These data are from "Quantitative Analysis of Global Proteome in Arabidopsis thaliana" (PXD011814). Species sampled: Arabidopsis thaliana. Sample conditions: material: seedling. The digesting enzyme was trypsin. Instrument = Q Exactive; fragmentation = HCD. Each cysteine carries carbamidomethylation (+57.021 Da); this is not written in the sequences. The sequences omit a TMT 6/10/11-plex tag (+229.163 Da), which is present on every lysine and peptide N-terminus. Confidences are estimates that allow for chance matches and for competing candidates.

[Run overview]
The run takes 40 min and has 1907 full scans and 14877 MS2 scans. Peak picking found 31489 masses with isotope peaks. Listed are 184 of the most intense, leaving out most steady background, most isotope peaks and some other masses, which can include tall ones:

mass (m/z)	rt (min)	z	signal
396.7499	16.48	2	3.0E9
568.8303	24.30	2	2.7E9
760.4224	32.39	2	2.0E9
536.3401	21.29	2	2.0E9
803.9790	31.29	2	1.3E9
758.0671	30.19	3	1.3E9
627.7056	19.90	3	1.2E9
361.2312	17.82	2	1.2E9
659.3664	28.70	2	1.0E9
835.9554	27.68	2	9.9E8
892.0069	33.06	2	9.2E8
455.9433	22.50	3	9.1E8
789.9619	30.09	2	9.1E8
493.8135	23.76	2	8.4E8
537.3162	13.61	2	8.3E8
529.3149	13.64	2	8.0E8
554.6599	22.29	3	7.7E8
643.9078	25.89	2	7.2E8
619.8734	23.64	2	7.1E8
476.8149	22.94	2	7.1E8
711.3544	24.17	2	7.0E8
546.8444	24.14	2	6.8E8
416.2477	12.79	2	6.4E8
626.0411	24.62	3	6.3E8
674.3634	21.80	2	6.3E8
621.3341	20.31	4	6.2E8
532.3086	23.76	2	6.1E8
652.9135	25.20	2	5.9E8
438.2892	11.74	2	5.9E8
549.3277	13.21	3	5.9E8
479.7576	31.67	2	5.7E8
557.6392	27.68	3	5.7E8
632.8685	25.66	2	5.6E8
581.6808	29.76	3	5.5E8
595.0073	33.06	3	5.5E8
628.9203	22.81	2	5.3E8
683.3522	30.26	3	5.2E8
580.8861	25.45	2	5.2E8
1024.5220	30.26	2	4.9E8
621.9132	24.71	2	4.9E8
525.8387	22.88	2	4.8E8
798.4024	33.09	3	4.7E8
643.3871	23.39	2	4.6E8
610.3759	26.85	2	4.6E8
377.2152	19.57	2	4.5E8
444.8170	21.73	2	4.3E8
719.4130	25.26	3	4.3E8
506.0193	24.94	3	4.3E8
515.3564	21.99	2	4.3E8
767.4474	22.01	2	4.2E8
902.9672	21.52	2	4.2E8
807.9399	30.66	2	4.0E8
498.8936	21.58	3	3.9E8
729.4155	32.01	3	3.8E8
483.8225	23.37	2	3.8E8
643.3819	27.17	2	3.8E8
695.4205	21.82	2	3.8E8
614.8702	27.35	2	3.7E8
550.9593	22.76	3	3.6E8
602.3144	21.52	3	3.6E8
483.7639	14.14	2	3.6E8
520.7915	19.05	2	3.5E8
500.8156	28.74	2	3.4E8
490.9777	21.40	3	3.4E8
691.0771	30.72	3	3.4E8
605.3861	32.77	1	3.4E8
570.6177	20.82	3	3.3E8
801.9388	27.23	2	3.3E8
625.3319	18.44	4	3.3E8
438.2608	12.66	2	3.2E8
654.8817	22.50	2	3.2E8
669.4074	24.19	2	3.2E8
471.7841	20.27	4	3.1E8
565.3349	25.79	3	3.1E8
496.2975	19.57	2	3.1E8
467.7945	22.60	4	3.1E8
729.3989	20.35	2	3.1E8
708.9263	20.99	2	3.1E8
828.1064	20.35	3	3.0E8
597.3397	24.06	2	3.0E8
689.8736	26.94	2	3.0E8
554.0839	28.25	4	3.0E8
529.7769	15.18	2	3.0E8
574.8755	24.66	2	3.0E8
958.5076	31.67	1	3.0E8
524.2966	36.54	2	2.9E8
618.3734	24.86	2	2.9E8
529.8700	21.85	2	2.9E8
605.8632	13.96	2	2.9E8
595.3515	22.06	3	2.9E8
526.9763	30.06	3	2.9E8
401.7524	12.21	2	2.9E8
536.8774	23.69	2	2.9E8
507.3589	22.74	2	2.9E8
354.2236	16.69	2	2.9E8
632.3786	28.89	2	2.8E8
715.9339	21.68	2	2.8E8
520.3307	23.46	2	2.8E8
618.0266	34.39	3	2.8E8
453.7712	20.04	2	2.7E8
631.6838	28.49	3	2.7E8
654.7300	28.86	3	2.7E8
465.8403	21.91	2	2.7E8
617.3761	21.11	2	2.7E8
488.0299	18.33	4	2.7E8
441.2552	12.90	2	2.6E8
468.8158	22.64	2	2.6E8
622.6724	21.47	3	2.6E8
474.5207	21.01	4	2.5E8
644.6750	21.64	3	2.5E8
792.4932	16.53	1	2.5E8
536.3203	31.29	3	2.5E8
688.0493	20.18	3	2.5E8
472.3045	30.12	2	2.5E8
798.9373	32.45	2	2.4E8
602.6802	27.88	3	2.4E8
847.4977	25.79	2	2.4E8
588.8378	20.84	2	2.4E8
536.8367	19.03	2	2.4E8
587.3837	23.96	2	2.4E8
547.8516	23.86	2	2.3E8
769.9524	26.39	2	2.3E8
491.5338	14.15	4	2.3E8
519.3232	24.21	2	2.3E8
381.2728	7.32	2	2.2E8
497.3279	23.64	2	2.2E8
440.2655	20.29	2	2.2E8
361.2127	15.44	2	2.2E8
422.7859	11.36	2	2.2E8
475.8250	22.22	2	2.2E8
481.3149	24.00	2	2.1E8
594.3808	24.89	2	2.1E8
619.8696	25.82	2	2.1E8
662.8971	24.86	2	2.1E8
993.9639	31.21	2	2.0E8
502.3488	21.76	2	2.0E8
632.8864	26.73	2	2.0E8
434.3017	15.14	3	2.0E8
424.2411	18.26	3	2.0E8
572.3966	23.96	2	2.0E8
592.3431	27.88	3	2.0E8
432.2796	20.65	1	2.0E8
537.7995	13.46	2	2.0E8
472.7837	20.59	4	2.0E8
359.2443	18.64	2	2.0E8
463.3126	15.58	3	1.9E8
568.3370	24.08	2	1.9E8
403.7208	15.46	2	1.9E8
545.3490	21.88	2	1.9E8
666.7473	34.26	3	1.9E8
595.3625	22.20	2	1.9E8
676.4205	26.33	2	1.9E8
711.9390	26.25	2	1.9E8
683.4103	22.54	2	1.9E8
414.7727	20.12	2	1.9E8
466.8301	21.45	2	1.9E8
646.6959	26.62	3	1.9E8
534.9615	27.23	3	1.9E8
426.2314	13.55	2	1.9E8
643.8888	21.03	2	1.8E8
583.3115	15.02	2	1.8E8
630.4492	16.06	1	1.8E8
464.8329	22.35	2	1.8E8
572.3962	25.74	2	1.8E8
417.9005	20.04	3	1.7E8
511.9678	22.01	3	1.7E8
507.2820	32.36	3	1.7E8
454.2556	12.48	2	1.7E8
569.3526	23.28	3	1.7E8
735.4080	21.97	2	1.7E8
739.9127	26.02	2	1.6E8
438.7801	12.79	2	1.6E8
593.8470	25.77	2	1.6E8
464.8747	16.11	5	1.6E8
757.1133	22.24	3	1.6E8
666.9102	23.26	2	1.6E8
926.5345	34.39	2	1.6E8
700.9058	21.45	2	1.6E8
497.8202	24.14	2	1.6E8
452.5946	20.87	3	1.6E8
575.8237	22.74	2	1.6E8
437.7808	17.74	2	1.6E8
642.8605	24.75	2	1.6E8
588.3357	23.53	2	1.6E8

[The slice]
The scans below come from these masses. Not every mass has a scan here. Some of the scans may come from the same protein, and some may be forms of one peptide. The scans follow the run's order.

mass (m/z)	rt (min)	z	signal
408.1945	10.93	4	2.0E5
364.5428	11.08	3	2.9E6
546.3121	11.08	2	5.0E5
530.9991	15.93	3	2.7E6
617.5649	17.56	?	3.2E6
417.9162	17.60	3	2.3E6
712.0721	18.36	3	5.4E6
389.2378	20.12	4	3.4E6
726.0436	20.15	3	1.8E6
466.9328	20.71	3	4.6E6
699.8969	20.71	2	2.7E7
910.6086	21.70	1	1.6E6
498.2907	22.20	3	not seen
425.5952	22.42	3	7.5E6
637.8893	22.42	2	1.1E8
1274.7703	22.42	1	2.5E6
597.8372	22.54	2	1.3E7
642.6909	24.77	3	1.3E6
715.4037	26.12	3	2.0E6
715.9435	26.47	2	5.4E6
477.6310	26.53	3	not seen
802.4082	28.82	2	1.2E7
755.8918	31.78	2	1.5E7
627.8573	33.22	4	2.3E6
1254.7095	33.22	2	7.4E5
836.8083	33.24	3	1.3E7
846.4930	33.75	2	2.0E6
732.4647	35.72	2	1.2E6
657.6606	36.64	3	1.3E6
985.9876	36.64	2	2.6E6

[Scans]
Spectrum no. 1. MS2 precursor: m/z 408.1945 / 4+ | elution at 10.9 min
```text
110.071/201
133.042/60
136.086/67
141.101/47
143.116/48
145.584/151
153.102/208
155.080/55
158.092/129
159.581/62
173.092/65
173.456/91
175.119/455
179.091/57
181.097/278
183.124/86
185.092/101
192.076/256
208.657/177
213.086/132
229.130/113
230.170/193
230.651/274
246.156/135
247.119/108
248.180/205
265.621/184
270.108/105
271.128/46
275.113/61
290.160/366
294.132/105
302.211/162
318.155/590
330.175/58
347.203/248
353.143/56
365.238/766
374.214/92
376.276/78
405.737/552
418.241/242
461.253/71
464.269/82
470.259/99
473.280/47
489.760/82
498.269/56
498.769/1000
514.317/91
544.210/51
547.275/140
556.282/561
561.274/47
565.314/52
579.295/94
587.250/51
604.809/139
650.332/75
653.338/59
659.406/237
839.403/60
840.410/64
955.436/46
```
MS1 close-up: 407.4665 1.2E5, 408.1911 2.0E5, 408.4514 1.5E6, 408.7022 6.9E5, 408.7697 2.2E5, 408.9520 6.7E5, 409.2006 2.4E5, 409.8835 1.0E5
Ions assigned: no assignments
Call: no peptide assigned

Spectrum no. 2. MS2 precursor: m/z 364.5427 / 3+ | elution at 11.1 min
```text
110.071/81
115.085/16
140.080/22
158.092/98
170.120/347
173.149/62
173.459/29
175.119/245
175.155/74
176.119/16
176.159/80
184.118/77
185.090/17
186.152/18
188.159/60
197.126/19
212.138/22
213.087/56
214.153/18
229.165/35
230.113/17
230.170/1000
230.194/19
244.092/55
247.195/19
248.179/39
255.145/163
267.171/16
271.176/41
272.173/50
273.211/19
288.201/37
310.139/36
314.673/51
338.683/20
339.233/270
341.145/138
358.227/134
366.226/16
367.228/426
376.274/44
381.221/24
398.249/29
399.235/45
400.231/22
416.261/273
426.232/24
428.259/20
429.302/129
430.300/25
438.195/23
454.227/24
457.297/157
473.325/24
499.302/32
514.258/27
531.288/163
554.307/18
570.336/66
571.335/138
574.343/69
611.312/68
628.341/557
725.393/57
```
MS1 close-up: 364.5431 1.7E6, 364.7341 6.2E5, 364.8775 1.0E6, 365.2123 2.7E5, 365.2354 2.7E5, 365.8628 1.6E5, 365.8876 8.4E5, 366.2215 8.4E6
Ions assigned: 230.170 [whole tag]; 628.341 [y5]; 367.228 [b1]; 416.261 [y3]; 339.233 [a1]; 175.119 [y1]; 531.288 [y4]; 341.145 [internal PDQ]; 158.092 [y1-NH3]; 110.071 [H immonium]; 184.118 [b1²⁺]; 611.312 [y5-NH3]; 725.393 [y6]; 213.087 [internal PD]; 244.092 [internal DQ]; 314.673 [y5²⁺]; 399.235 [y3-NH3]; 271.176 [y2-NH3]; 288.201 [y2]; 310.139 [internal PPD]; 398.249 [y3-H2O]; 514.258 [y4-NH3]; 454.227 [internal PDQI]; 438.195 [internal PPDQ]; 338.683 [b4²⁺]; 185.090 [internal PD-CO]
Call: HPPDQIR
Probability: 99%

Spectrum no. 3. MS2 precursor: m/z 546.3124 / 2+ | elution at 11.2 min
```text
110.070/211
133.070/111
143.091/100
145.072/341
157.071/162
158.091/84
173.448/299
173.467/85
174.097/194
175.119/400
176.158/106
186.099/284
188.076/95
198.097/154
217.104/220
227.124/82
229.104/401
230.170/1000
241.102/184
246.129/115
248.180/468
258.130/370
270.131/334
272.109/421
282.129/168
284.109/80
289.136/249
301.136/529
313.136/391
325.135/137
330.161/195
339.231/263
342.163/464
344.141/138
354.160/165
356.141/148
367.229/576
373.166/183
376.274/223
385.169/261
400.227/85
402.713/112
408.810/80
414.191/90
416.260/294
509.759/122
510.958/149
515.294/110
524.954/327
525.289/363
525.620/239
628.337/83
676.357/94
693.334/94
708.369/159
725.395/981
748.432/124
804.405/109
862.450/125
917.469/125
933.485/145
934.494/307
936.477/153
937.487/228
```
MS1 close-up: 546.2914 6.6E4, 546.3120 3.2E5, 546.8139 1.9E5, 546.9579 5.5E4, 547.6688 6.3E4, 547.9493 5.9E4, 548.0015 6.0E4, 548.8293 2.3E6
The same neutral mass as scan 2, at another charge and at about the same time. Shared peaks include scan 2's b1, y1, y3, y5 and y6.
Ions assigned: 230.170 [whole tag]; 725.395 [y6]; 367.229 [b1]; 175.119 [y1]; 416.260 [y3]; 339.231 [a1]; 110.070 [H immonium]; 708.369 [y6-NH3]; 402.713 [b5²⁺]; 804.405 [b5]; 676.357 [b4]; 158.091 [y1-NH3]; 628.337 [y5]
Call: HPPDQIR
Probability: 95%

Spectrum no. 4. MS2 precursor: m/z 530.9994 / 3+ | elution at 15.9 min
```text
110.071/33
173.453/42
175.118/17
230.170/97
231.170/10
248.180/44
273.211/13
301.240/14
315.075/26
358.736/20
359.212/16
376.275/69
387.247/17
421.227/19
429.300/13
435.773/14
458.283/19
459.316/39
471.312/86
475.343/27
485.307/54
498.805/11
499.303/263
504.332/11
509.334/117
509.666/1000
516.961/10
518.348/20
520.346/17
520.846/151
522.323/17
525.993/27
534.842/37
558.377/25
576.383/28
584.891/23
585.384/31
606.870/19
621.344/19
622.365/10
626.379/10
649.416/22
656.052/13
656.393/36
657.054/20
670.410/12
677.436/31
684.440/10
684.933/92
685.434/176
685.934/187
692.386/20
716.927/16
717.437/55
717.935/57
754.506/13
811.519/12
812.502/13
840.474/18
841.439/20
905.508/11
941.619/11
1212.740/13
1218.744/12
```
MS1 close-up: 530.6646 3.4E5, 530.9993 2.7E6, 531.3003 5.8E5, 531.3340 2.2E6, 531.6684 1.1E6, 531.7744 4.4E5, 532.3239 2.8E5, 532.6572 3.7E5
Ions assigned: 509.666 [parent-CH4SO³⁺]; 230.170 [whole tag]; 376.275 [y1]; 485.307 [b5²⁺]; 534.842 [b6²⁺]; 558.377 [y3-CH4SO]; 358.736 [b2²⁺]; 387.247 [b3²⁺]; 359.212 [b1]; 435.773 [b4²⁺]; 811.519 [y6-CH4SO]
Call: EKGPVVM[Oxidation]K
Probability: 90%

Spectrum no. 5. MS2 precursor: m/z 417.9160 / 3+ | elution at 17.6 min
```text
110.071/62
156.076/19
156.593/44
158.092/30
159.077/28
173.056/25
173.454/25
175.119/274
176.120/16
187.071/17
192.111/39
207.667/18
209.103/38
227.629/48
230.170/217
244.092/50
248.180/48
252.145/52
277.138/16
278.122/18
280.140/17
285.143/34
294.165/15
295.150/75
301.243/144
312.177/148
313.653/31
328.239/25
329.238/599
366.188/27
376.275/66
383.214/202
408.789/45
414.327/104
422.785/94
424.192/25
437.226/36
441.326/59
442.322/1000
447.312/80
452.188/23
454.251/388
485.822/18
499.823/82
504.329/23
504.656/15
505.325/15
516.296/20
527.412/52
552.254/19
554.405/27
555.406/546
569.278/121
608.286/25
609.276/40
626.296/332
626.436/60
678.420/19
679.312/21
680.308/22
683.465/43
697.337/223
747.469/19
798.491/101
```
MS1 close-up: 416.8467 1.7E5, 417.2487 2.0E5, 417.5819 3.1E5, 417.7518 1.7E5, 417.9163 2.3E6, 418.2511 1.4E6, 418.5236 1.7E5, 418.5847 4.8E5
Ions assigned: 442.322 [b2]; 329.238 [b1]; 555.406 [b3]; 454.251 [y4]; 626.296 [y6]; 175.119 [y1]; 697.337 [y7]; 230.170 [whole tag]; 383.214 [y3]; 312.177 [y2]; 301.243 [a1]; 569.278 [y5]; 414.327 [a2]; 798.491 [b6]; 295.150 [y2-NH3]; 110.071 [H immonium]; 527.412 [a3]; 244.092 [internal AGD]; 227.629 [y4²⁺]; 156.593 [y2²⁺]; 683.465 [b5]; 609.276 [y6-NH3]; 192.111 [y3²⁺]; 209.103 [internal AH]; 437.226 [y4-NH3]; 285.143 [y5²⁺]; 313.653 [y6²⁺]; 158.092 [y1-NH3]; 159.077 [internal DA-CO]; 366.188 [y3-NH3]; 173.056 [internal GD]; 608.286 [y6-H2O]; 680.308 [y7-NH3]; 552.254 [y5-NH3]; 187.071 [internal DA]; 280.140 [internal AAH]; 176.120 [y1 M+1]; 294.165 [y2-H2O]
Call: VILAGDAAHR
Probability: 99%

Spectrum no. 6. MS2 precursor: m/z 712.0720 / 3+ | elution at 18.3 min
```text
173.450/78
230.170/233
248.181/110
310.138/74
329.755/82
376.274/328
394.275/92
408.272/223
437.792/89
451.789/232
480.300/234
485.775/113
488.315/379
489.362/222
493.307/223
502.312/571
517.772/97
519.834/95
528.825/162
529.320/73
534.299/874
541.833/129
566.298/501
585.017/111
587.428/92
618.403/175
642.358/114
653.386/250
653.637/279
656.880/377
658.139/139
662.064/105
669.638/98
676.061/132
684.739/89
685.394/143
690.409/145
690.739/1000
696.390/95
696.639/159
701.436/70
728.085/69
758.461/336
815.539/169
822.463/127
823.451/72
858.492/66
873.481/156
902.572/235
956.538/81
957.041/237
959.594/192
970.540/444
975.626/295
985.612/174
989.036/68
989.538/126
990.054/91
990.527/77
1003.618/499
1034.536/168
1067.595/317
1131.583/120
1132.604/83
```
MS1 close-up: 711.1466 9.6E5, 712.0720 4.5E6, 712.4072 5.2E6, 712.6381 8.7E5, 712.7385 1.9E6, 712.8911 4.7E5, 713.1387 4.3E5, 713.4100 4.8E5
Ions assigned: 690.739 [parent-CH4SO³⁺]; 534.299 [y8-CH4SO²⁺]; 502.312 [b5²⁺]; 566.298 [y8²⁺]; 1003.618 [b5]; 970.540 [y7-CH4SO]; 656.880 [b8²⁺]; 758.461 [y5-CH4SO]; 376.274 [y1]; 1067.595 [y8-CH4SO]; 975.626 [a5]; 902.572 [b4]; 230.170 [whole tag]; 451.789 [b4²⁺]; 408.272 [b3²⁺]; 493.307 [b5-H2O²⁺]; 489.362 [y2]; 618.403 [y3]; 985.612 [b5-H2O]; 815.539 [b3]; 1034.536 [y7]; 873.481 [y6-CH4SO]; 685.394 [b9²⁺]; 541.833 [b6-H2O²⁺]; 822.463 [y5]; 1131.583 [y8]; 485.775 [y7-CH4SO²⁺]; 517.772 [y7²⁺]; 587.428 [b1]; 310.138 [internal PPD]; 701.436 [y4-CH4SO]
Call: KVESTPPDGM[Oxidation]ELK
Probability: 99%

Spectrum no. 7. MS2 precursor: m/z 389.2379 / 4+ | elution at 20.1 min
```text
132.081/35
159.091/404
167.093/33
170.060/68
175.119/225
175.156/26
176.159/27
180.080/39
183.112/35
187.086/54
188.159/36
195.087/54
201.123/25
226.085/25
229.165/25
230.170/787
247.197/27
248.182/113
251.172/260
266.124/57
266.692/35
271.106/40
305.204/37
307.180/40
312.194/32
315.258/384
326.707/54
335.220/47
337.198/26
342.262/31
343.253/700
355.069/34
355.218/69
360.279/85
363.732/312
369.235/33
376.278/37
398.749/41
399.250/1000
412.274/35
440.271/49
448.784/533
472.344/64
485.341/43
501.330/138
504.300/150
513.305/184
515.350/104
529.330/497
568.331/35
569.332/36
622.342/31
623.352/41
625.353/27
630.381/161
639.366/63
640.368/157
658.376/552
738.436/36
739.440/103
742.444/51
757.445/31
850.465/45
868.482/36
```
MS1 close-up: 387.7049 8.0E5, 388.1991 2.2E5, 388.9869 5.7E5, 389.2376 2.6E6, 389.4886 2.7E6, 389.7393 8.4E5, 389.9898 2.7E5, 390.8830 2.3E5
Ions assigned: 399.250 [y5²⁺]; 230.170 [whole tag]; 343.253 [b1]; 658.376 [b3]; 448.784 [y6²⁺]; 529.330 [b2]; 159.091 [W immonium]; 315.258 [a1]; 363.732 [y4²⁺]; 175.119 [y1]; 513.305 [y7²⁺]; 630.381 [a3]; 640.368 [b3-H2O]; 504.300 [y7-H2O²⁺]; 515.350 [y2-NH3]; 355.218 [y4-NH3²⁺]; 266.124 [internal AGH]; 326.707 [y3-NH3²⁺]; 195.087 [internal GH]; 440.271 [y6-NH3²⁺]; 335.220 [y3²⁺]; 266.692 [y2²⁺]; 167.093 [internal GH-CO]; 757.445 [b4]
Call: IWEVAGHKR
Probability: 99%

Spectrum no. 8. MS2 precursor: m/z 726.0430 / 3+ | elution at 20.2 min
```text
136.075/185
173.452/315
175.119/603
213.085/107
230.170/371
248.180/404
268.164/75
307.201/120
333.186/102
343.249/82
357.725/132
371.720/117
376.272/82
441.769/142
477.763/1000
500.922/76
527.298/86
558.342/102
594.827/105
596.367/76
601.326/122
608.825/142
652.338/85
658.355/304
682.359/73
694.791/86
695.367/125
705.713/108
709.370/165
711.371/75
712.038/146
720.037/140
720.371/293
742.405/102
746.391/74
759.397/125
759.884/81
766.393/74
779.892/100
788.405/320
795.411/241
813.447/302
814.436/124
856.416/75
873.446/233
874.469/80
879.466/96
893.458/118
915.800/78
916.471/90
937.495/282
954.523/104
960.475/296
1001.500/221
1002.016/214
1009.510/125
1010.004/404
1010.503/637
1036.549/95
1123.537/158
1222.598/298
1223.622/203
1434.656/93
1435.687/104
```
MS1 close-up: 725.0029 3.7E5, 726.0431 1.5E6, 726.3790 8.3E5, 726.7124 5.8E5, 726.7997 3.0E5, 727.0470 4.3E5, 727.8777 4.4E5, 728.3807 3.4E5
Ions assigned: 477.763 [b6²⁺]; 175.119 [y1]; 230.170 [whole tag]; 788.405 [b12²⁺]; 658.355 [y6]; 1222.598 [y11]; 960.475 [y9]; 720.371 [parent-NH3³⁺]; 937.495 [b6-NH3]; 873.446 [y8]; 1001.500 [b16²⁺]; 136.075 [Y immonium]; 709.370 [b10²⁺]; 1123.537 [y10]; 608.825 [b8²⁺]; 720.037 [parent-H2O³⁺]; 759.397 [y7]; 601.326 [y5]; 307.201 [b3²⁺]; 893.458 [b14²⁺]; 371.720 [b4²⁺]; 213.085 [internal PD]; 954.523 [b6]; 779.892 [b12-NH3²⁺]; 1036.549 [b7-NH3]; 527.298 [b7²⁺]; 652.338 [b9²⁺]; 343.249 [b1]; 759.884 [b11²⁺]; 596.367 [b3-NH3]; 856.416 [y8-NH3]; 268.164 [internal GPI]
Call: LNREPDVYSNTGPITDR
Probability: 99%

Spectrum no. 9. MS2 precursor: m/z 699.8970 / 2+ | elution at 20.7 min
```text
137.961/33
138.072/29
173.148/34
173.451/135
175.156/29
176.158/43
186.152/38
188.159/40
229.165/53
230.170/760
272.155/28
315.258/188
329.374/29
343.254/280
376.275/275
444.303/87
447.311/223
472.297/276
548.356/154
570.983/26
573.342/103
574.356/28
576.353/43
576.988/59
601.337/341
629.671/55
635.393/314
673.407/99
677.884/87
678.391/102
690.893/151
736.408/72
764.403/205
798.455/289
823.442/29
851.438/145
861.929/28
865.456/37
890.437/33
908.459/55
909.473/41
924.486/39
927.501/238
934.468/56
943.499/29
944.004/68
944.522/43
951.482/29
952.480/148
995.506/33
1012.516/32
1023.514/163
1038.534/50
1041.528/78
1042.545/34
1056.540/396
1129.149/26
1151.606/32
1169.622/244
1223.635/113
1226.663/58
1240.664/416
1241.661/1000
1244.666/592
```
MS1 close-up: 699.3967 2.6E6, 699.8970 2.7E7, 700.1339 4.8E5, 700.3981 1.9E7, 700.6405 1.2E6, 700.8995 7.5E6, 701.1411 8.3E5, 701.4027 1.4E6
Ions assigned: 230.170 [whole tag]; 1056.540 [y7]; 601.337 [b3]; 635.393 [y4]; 798.455 [y5]; 343.254 [b1]; 472.297 [b2]; 376.275 [y1]; 927.501 [y6]; 447.311 [y2]; 764.403 [b4]; 315.258 [a1]; 1023.514 [b7]; 548.356 [y3]; 690.893 [parent-H2O²⁺]; 952.480 [b6]; 851.438 [b5]; 573.342 [a3]; 444.303 [a2]; 736.408 [a4]; 934.468 [b6-H2O]; 1038.534 [y7-H2O]; 909.473 [y6-H2O]; 924.486 [a6]; 823.442 [a5]
Call: LEEYSTAK
Probability: 99%

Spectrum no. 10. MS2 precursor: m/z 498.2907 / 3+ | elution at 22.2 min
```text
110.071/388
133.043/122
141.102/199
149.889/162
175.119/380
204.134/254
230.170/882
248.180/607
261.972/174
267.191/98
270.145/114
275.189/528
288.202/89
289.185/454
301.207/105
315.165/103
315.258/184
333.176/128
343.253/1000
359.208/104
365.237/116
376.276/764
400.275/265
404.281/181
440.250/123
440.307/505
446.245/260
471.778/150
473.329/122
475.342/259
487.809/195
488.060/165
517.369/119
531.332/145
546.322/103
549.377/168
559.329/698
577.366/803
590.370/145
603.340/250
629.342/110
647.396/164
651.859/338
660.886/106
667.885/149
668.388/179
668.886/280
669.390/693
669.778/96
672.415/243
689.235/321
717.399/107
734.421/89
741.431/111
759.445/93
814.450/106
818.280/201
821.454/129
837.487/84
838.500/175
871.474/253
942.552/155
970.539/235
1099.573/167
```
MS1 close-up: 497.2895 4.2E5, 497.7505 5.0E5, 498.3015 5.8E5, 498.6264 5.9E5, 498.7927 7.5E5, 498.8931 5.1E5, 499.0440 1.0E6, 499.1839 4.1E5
Ions assigned: 230.170 [whole tag]; 376.276 [y1]; 559.329 [b3]; 446.245 [b2]; 475.342 [y2]; 672.415 [b4]; 1099.573 [b9-H2O]; 647.396 [y4]; 590.370 [y3]; 531.332 [a3]; 821.454 [y6]; 741.431 [b5-H2O]; 717.399 [y5-NH3]; 359.208 [b1]; 759.445 [b5]; 734.421 [y5]
Call: ESLISSGDVK
Probability: 99%

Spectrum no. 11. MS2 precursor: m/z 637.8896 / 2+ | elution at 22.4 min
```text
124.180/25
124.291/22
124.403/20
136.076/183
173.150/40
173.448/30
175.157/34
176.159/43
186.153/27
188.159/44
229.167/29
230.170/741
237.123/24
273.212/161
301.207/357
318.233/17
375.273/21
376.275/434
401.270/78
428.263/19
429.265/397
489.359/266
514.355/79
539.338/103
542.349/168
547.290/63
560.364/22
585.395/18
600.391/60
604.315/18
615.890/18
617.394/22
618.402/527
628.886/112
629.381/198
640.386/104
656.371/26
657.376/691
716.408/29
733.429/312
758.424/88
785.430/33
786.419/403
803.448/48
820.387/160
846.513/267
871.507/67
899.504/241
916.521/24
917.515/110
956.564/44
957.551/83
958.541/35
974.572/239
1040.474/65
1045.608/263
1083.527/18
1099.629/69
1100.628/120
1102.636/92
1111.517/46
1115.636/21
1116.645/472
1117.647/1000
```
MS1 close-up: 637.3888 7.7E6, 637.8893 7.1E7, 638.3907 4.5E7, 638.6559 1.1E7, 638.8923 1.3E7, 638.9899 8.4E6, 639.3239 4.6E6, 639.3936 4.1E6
Ions assigned: 230.170 [whole tag]; 657.376 [b4]; 618.402 [y3]; 376.275 [y1]; 786.419 [b5]; 429.265 [b2]; 301.207 [b1]; 733.429 [y4]; 846.513 [y5]; 489.359 [y2]; 899.504 [b6]; 974.572 [y6]; 629.381 [parent-NH3²⁺]; 542.349 [b3]; 273.212 [a1]; 628.886 [parent-H2O²⁺]; 758.424 [a5]; 957.551 [y6-NH3]; 514.355 [a3]; 401.270 [a2]; 871.507 [a6]; 600.391 [y3-H2O]; 956.564 [y6-H2O]; 716.408 [y4-NH3]
Call: AQLDELK
Probability: 99%

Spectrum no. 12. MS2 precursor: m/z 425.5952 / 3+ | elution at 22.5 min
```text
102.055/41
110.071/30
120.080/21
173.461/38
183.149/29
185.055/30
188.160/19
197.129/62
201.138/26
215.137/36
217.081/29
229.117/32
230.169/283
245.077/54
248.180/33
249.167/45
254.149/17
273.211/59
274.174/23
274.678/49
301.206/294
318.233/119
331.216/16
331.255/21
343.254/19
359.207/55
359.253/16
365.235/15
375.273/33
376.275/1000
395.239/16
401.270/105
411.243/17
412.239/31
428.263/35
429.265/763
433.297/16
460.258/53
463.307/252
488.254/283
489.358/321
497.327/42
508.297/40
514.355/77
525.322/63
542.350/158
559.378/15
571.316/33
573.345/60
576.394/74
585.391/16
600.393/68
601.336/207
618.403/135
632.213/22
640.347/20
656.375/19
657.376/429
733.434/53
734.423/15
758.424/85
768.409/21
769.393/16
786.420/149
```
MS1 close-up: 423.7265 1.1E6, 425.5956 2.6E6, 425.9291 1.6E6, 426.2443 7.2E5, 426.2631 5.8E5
The same neutral mass as scan 11, in a different charge state and at about the same time. Shared peaks include that scan's b2, b3, b4, b5, y1, y2, y3 and y4.
Ions assigned: 376.275 [y1]; 429.265 [b2]; 657.376 [b4]; 489.358 [y2]; 301.206 [b1]; 230.169 [whole tag]; 542.350 [b3]; 786.420 [b5]; 618.403 [y3]; 401.270 [a2]; 758.424 [a5]; 514.355 [a3]; 600.393 [y3-H2O]; 525.322 [b3-NH3]; 273.211 [a1]; 245.077 [internal DE]; 733.434 [y4]; 102.055 [E immonium]; 229.117 [internal LD]; 412.239 [b2-NH3]; 217.081 [internal DE-CO]; 768.409 [b5-H2O]; 640.347 [b4-NH3]; 359.253 [y1-NH3]; 769.393 [b5-NH3]
Call: AQLDELK
Probability: 99%

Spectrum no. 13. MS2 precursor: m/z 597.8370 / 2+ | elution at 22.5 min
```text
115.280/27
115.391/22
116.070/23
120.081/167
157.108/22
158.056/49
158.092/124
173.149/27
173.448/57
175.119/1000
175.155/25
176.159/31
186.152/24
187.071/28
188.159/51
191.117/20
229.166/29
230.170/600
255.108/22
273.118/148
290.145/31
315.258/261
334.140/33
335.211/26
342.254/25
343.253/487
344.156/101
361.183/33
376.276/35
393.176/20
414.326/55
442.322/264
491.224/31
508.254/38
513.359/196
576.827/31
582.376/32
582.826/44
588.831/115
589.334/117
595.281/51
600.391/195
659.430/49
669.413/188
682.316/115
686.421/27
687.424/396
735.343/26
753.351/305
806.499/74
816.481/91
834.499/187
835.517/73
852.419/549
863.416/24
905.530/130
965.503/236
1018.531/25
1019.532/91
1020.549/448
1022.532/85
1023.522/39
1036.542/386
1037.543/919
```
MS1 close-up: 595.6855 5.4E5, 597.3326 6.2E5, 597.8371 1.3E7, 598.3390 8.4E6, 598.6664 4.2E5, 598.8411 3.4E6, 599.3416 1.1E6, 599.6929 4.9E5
Ions assigned: 175.119 [y1]; 230.170 [whole tag]; 852.419 [y8]; 343.253 [b1]; 1020.549 [b8]; 687.424 [b5]; 753.351 [y7]; 442.322 [b2]; 315.258 [a1]; 513.359 [b3]; 600.391 [b4]; 669.413 [b5-H2O]; 120.081 [F immonium]; 273.118 [y2-NH3]; 905.530 [b7]; 158.092 [y1-NH3]; 589.334 [parent-H2O²⁺ M+1]; 682.316 [y6]; 588.831 [parent-H2O²⁺]; 344.156 [y3-NH3]; 816.481 [b6-H2O]; 414.326 [a2]; 595.281 [y5]; 659.430 [a5]; 508.254 [y4]; 361.183 [y3]; 334.140 [internal FAD]; 582.376 [b4-H2O]; 290.145 [y2]; 491.224 [y4-NH3]; 187.071 [internal AD]; 735.343 [y7-H2O]; 157.108 [y1-H2O]; 393.176 [internal ASSF]
Call: LVASSFADR
Probability: 99%

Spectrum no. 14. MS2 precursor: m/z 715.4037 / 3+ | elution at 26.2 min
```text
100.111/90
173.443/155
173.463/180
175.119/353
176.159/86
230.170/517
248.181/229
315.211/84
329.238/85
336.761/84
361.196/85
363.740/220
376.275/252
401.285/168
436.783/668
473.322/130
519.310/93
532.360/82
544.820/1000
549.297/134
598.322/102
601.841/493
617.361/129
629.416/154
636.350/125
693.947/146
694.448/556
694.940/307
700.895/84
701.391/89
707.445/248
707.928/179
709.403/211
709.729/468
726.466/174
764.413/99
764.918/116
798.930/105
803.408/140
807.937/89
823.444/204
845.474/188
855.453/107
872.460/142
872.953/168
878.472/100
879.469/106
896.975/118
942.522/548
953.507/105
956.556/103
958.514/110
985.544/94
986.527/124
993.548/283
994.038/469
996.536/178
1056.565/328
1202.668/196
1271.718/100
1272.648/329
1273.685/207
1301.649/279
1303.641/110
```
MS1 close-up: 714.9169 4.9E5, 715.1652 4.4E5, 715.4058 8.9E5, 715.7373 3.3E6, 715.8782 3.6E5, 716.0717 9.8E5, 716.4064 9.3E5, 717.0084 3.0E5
Ions assigned: 544.820 [b6²⁺]; 436.783 [b4²⁺]; 942.522 [y8]; 230.170 [whole tag]; 601.841 [b7²⁺]; 709.729 [parent-NH3³⁺]; 175.119 [y1]; 1272.648 [y11]; 1056.565 [y9]; 709.403 [parent-H2O³⁺]; 1202.668 [b7]; 845.474 [y7]; 401.285 [y3]; 872.460 [b12²⁺]; 617.361 [y5]; 798.930 [b11-H2O²⁺]; 985.544 [b14²⁺]; 807.937 [b11²⁺]
Call: KLGDTDNPEVSELLR
Probability: 99%

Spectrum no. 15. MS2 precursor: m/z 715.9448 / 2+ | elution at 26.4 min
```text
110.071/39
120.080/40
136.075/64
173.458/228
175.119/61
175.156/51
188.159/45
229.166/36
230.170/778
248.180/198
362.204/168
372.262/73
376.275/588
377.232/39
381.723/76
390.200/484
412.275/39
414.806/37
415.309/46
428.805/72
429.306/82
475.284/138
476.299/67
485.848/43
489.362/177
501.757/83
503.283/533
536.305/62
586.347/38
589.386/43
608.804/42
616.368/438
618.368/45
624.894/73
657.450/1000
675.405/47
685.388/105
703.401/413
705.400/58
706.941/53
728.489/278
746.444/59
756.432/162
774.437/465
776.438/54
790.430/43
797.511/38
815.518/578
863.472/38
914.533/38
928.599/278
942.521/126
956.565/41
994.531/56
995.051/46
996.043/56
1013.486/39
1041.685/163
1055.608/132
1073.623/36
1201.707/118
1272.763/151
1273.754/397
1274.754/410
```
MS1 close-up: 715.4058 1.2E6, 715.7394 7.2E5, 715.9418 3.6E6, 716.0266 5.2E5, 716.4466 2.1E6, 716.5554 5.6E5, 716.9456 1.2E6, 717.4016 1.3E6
Ions assigned: 657.450 [y4]; 230.170 [whole tag]; 376.275 [y1]; 815.518 [y6]; 503.283 [b2]; 390.200 [b1]; 774.437 [b5]; 616.368 [b3]; 703.401 [b4]; 728.489 [y5]; 928.599 [y7]; 489.362 [y2]; 362.204 [a1]; 1041.685 [y8]; 756.432 [b5-H2O]; 475.284 [a2]; 1055.608 [b8]; 942.521 [b7]; 685.388 [b4-H2O]; 746.444 [a5]; 706.941 [parent-H2O²⁺]; 675.405 [a4]; 914.533 [a7]; 797.511 [y6-H2O]
Call: CLISAPALK
Probability: 99%

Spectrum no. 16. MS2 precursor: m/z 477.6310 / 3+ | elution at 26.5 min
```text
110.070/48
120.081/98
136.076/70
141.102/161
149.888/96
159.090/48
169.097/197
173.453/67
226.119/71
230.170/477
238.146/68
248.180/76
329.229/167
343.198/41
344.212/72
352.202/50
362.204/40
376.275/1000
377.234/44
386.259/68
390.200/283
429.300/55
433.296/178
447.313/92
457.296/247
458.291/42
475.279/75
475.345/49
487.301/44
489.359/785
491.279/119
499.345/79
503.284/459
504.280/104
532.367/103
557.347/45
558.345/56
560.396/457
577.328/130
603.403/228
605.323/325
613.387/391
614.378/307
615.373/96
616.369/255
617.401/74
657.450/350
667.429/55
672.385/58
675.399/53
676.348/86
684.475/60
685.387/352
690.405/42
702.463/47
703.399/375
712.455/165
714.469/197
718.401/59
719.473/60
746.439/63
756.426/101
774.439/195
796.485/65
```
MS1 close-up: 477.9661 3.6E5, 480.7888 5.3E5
Same neutral mass as scan 15, in a different charge state and at about the same time. Shared peaks include that scan's b1, b2, b3, b4, b5, y1, y2 and y4.
Ions assigned: 376.275 [y1]; 489.359 [y2]; 230.170 [whole tag]; 503.284 [b2]; 560.396 [y3]; 703.399 [b4]; 685.387 [b4-H2O]; 657.450 [y4]; 390.200 [b1]; 616.369 [b3]; 169.097 [internal AP]; 774.439 [b5]; 329.229 [y4²⁺]; 141.102 [internal AP-CO]; 756.426 [b5-H2O]; 746.439 [a5]; 362.204 [a1]
Call: CLISAPALK
Probability: 99%

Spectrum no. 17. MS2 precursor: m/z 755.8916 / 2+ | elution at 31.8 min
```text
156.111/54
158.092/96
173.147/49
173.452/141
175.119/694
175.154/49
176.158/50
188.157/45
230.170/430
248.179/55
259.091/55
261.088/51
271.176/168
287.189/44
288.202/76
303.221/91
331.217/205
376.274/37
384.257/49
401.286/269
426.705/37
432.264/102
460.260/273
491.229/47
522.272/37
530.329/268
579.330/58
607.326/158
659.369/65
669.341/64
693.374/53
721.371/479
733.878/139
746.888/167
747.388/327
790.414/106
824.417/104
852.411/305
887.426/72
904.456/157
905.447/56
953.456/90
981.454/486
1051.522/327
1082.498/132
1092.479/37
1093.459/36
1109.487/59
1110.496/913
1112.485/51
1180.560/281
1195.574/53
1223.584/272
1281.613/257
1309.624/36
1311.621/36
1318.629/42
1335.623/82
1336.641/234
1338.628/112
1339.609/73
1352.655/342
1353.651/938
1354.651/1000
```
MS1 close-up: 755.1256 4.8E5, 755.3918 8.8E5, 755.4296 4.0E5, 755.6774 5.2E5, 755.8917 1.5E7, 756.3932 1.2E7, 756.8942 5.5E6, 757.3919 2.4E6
Ions assigned: 1110.496 [b7]; 175.119 [y1]; 981.454 [b6]; 721.371 [b4]; 230.170 [whole tag]; 1051.522 [y8]; 852.411 [b5]; 1180.560 [y9]; 460.260 [b2]; 1223.584 [b8]; 401.286 [y3]; 530.329 [y4]; 331.217 [b1]; 271.176 [y2-NH3]; 746.888 [parent-H2O²⁺]; 607.326 [b3]; 904.456 [y7]; 1082.498 [a7]; 790.414 [y6]; 824.417 [a5]; 432.264 [a2]; 158.092 [y1-NH3]; 303.221 [a1]; 953.456 [a6]; 288.202 [y2]; 887.426 [y7-NH3]; 659.369 [y5]; 579.330 [a3]; 259.091 [internal EE]; 693.374 [a4]; 261.088 [internal ME]; 384.257 [y3-NH3]; 1092.479 [b7-H2O]; 1093.459 [b7-NH3]
Call: TEFNMEEILR
Probability: 99%

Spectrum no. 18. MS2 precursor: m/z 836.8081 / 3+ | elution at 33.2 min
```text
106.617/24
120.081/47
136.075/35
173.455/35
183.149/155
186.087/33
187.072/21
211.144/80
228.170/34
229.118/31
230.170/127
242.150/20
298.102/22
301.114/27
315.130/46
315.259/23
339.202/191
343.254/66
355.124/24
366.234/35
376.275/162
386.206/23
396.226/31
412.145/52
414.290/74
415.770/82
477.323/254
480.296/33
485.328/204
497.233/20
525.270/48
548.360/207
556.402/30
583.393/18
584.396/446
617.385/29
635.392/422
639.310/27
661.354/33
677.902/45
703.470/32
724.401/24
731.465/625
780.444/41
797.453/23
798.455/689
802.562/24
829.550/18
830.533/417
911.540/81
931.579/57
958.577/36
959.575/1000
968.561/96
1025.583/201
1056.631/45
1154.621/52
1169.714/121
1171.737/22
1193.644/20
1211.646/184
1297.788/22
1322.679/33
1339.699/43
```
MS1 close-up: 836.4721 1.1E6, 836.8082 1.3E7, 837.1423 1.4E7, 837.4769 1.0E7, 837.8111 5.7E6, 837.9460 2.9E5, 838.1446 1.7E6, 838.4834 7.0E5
Ions assigned: 959.575 [b7]; 798.455 [y5]; 731.465 [b5]; 584.396 [b4]; 635.392 [y4]; 830.533 [b6]; 477.323 [y2]; 548.360 [y3]; 485.328 [b3]; 1025.583 [y8]; 339.202 [internal PIQ]; 1211.646 [y10]; 376.275 [y1]; 183.149 [internal PI-CO]; 230.170 [whole tag]; 1169.714 [b9]; 968.561 [y7]; 911.540 [y6]; 211.144 [internal PI]; 414.290 [b2]; 343.254 [b1]; 931.579 [a7]; 1154.621 [y9]; 525.270 [internal PIQGE]; 120.081 [F immonium]; 315.130 [internal QGE]; 1056.631 [b8]; 1339.699 [y11]; 780.444 [y5-H2O]; 136.075 [Y immonium]; 661.354 [y11-H2O²⁺]; 1322.679 [y11-NH3]; 186.087 [internal QG]; 703.470 [a5]; 229.118 [internal VE]; 396.226 [internal PIQG]; 556.402 [a4]; 617.385 [y4-H2O]; 301.114 [internal GEGG]; 315.259 [a1]; 187.072 [internal GE]; 242.150 [internal IQ]; 1193.644 [y10-H2O]
Call: IAAVFVEPIQGEGGIYSATK
Probability: 99%

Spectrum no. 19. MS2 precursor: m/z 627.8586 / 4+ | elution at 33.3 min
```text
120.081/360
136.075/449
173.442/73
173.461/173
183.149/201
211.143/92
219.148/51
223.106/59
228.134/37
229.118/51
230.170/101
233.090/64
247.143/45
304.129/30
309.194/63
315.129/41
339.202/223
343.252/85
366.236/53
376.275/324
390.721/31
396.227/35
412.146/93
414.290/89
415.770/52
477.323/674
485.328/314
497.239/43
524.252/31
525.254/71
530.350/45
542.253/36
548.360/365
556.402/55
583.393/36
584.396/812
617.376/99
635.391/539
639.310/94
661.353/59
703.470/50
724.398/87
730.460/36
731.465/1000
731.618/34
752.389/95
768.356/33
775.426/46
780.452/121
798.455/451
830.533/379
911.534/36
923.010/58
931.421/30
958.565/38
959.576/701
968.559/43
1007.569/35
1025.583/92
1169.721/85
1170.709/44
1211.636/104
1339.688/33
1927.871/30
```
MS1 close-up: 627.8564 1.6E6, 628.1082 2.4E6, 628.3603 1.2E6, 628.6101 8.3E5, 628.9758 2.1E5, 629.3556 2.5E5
Same neutral mass as scan 18, in a different charge state and at about the same time. Recurring here: that scan's y2, y3, y4, y5, y6, y7, y8 and y10.
Ions assigned: 731.465 [b5]; 584.396 [b4]; 959.576 [b7]; 477.323 [y2]; 635.391 [y4]; 798.455 [y5]; 136.075 [Y immonium]; 830.533 [b6]; 548.360 [y3]; 120.081 [F immonium]; 376.275 [y1]; 485.328 [b3]; 339.202 [internal PIQ]; 183.149 [internal PI-CO]; 1211.636 [y10]; 230.170 [whole tag]; 617.376 [y4-H2O]; 211.143 [internal PI]; 1025.583 [y8]; 414.290 [b2]; 1169.721 [b9]; 343.252 [b1]; 309.194 [y4-H2O²⁺]; 661.353 [y11-H2O²⁺]; 556.402 [a4]; 229.118 [internal VE]; 219.148 [internal VF-CO]; 703.470 [a5]; 775.426 [y13²⁺]; 247.143 [internal VF]; 530.350 [y3-H2O]; 968.559 [y7]; 315.129 [internal QGE]; 228.134 [internal GGI]; 911.534 [y6]; 1007.569 [y8-H2O]; 396.227 [internal PIQG]
Call: IAAVFVEPIQGEGGIYSATK
Probability: 99%

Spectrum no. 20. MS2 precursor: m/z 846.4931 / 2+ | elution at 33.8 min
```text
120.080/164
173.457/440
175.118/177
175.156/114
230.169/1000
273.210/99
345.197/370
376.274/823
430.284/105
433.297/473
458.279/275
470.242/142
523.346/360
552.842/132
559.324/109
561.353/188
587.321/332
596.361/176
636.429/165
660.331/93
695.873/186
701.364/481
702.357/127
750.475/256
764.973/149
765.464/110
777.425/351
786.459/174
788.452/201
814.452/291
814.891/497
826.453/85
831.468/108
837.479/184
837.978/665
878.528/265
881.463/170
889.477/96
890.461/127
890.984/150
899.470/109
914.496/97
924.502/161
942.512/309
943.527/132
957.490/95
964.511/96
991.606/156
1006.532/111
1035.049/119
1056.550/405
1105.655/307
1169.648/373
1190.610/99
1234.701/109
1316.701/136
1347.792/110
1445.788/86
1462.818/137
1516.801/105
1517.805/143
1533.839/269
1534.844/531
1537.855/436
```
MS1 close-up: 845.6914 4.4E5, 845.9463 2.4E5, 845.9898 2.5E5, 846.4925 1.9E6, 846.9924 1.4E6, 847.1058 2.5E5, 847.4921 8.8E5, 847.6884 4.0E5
Ions assigned: 230.169 [whole tag]; 376.274 [y1]; 837.978 [parent-NH3²⁺]; 701.364 [b4]; 1056.550 [b7]; 1169.648 [b8]; 345.197 [b1]; 523.346 [y2]; 587.321 [b3]; 942.512 [b6]; 1105.655 [y7]; 814.452 [b5]; 458.279 [b2]; 878.528 [y5]; 750.475 [y4]; 837.479 [parent-H2O²⁺]; 786.459 [a5]; 636.429 [y3]; 120.080 [F immonium]; 924.502 [b6-H2O]; 991.606 [y6]; 1316.701 [b9]; 1347.792 [y9]; 559.324 [a3]; 1234.701 [y8]; 430.284 [a2]
Call: DLENLQNLFK
Probability: 99%

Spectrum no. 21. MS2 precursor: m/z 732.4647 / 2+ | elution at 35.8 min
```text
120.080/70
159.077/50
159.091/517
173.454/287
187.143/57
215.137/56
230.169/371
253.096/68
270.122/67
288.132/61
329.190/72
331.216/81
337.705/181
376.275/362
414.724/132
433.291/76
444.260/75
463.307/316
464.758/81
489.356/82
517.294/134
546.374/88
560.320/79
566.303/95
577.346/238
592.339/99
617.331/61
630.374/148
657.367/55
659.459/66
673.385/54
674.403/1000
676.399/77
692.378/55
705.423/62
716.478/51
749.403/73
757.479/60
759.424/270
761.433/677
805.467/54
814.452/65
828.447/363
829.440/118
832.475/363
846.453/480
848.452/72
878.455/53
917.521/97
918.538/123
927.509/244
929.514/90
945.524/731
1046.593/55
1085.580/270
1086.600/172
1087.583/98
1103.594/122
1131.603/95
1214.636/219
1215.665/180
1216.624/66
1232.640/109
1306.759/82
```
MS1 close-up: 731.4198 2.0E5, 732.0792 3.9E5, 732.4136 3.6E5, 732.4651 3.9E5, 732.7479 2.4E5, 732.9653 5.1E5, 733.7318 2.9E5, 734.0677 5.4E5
Ions assigned: 230.169 [whole tag]; 376.275 [y1]; 918.538 [b6]; 546.374 [y3]; 433.291 [y2]; 444.260 [b2]; 120.080 [F immonium]; 659.459 [y4]; 692.378 [b4]; 805.467 [b5]
Call: DVFTIILGK
Probability: 80%

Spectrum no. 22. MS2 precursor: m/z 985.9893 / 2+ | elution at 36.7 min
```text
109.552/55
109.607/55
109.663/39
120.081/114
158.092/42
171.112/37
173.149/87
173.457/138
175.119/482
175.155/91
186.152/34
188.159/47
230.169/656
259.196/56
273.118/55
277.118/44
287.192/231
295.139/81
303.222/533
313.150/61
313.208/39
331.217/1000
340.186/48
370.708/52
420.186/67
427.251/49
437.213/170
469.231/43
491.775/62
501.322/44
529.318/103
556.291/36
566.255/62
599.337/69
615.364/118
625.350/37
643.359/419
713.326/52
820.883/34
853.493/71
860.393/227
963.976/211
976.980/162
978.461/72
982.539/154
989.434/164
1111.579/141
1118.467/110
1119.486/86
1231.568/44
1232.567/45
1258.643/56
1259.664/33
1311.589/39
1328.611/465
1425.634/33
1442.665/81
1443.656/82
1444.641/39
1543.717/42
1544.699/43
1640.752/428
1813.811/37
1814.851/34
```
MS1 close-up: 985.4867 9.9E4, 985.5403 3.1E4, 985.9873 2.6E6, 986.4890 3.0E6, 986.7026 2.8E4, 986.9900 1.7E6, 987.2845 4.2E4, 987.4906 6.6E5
Ions assigned: 331.217 [b1]; 230.169 [whole tag]; 303.222 [a1]; 175.119 [y1]; 1328.611 [y10]; 1640.752 [y13]; 643.359 [b4]; 860.393 [y6]; 437.213 [y3]; 989.434 [y7]; 976.980 [parent-H2O²⁺]; 982.539 [b7]; 1111.579 [b8]; 615.364 [a4]; 120.081 [F immonium]; 1118.467 [y8]; 529.318 [b3]; 1443.656 [y11 M+1]; 295.139 [internal PTN-H2O]; 1442.665 [y11]; 853.493 [b6]; 420.186 [y3-NH3]; 566.255 [y4]; 313.150 [internal PTN]; 1258.643 [b9]; 273.118 [y2-NH3]; 713.326 [y5]; 340.186 [internal PLE]; 1232.567 [y9 M+1]; 277.118 [internal EF]; 1231.568 [y9]; 501.322 [a3]; 469.231 [internal PLEE]; 1543.717 [y12]; 158.092 [y1-NH3]; 1311.589 [y10-NH3]; 625.350 [b4-H2O]; 820.883 [y13²⁺]; 1425.634 [y11-NH3]
Call: TPTNPLEEFFEFDR
Probability: 99%

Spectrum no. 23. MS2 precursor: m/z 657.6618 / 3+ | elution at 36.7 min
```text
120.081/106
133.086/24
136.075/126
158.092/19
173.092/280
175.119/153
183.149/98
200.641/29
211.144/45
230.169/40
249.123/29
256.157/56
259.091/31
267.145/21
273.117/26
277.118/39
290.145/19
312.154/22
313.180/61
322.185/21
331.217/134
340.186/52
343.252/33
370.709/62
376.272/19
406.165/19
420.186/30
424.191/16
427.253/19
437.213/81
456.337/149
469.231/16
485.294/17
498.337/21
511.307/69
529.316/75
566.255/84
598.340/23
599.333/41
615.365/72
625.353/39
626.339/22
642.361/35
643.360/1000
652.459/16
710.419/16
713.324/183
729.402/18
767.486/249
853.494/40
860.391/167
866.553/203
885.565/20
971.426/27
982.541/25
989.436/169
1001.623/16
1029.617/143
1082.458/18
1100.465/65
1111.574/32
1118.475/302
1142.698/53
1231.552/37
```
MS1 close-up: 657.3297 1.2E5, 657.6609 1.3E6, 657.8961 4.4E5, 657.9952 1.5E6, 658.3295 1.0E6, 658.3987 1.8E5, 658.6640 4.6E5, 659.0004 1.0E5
The same neutral mass as scan 22, at another charge and at about the same time. The peaks in common include that scan's y1, y3, y4, y5, y6, y7, y8 and y9.
Ions assigned: 643.360 [b4]; 1118.475 [y8]; 713.324 [y5]; 989.436 [y7]; 860.391 [y6]; 175.119 [y1]; 331.217 [b1]; 120.081 [F immonium]; 183.149 [internal PL-CO]; 566.255 [y4]; 437.213 [y3]; 529.316 [b3]; 615.365 [a4]; 511.307 [b3-H2O]; 1100.465 [y8-H2O]; 340.186 [internal PLE]; 211.144 [internal PL]; 230.169 [whole tag]; 853.494 [b6]; 277.118 [internal EF]; 625.353 [b4-H2O]; 1231.552 [y9]; 1111.574 [b8]; 259.091 [internal EE]; 420.186 [y3-NH3]; 249.123 [internal EF-CO]; 971.426 [y7-H2O]; 273.117 [y2-NH3]; 982.541 [b7]; 626.339 [b4-NH3]; 290.145 [y2]; 158.092 [y1-NH3]; 469.231 [internal PLEE]
Call: TPTNPLEEFFEFDR
Probability: 99%

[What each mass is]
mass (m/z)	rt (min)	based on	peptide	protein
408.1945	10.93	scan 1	unlabelled	-
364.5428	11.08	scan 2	HPPDQIR	COG6
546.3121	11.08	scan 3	HPPDQIR	COG6
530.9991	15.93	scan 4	EKGPVVM[Oxidation]K	G-patch domain-containing protein (Q9FNN4)
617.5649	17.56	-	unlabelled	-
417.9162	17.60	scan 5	VILAGDAAHR	RING-type E3 ubiquitin transferase (A0A7G2DYQ5)
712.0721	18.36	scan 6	KVESTPPDGM[Oxidation]ELK	SGT1B
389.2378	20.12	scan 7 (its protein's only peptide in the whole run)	IWEVAGHKR	Aldose 1-epimerase (A0A384KAZ8) (rests on one peptide)
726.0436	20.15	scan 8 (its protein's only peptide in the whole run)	LNREPDVYSNTGPITDR	PAT1 (rests on one peptide)
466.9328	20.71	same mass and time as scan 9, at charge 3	LEEYSTAK	SGT1B
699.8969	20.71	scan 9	LEEYSTAK	SGT1B
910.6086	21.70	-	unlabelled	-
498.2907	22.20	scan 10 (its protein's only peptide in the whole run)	ESLISSGDVK	BIG5 (rests on one peptide)
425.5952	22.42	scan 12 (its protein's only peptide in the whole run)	AQLDELK	At2g21870 (rests on one peptide)
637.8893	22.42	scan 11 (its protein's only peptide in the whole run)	AQLDELK	At2g21870 (rests on one peptide)
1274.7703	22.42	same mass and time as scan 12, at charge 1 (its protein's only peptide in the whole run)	AQLDELK	At2g21870 (rests on one peptide)
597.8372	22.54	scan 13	LVASSFADR	WIN1
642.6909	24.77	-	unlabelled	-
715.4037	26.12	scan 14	KLGDTDNPEVSELLR	COG6
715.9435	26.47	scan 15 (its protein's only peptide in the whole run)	CLISAPALK	NBP35 (rests on one peptide)
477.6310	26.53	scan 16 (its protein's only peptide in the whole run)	CLISAPALK	NBP35 (rests on one peptide)
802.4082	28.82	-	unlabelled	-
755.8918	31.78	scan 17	TEFNMEEILR	G-patch domain-containing protein (Q9FNN4)
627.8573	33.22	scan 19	IAAVFVEPIQGEGGIYSATK	WIN1
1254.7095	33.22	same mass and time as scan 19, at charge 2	IAAVFVEPIQGEGGIYSATK	WIN1
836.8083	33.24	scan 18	IAAVFVEPIQGEGGIYSATK	WIN1
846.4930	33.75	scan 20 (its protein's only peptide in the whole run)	DLENLQNLFK	Plasma membrane fusion protein (F4K329) (rests on one peptide)
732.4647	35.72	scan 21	DVFTIILGK (uncertain)	RING-type E3 ubiquitin transferase (A0A7G2DYQ5), if the peptide is right
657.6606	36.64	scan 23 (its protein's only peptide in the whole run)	TPTNPLEEFFEFDR	Large ribosomal subunit protein uL29m (A0A5S9T5N7) (rests on one peptide)
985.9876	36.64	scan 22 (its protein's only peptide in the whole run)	TPTNPLEEFFEFDR	Large ribosomal subunit protein uL29m (A0A5S9T5N7) (rests on one peptide)

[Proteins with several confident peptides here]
- Scans 2, 3 and 14: 2 peptides of Conserved oligomeric Golgi complex subunit 6 (COG6, Q6NMI3). These scans cover residues 208-222 and 669-675 of its 680 residues.
- Scans 4 and 17: 2 peptides of G-patch domain-containing protein (Q9FNN4). These scans cover residues 286-295 and 343-350 of its 471 residues.
- Scans 6 and 9: 2 peptides of Protein SGT1 homolog B (SGT1B, Q9SUT5). These scans cover residues 83-90 and 342-354 of its 358 residues.
- Scans 13, 18 and 19: 2 peptides of Acetylornithine aminotransferase, chloroplastic/mitochondrial (WIN1, Q9M8M7). These scans cover residues 145-153 and 243-262 of its 457 residues.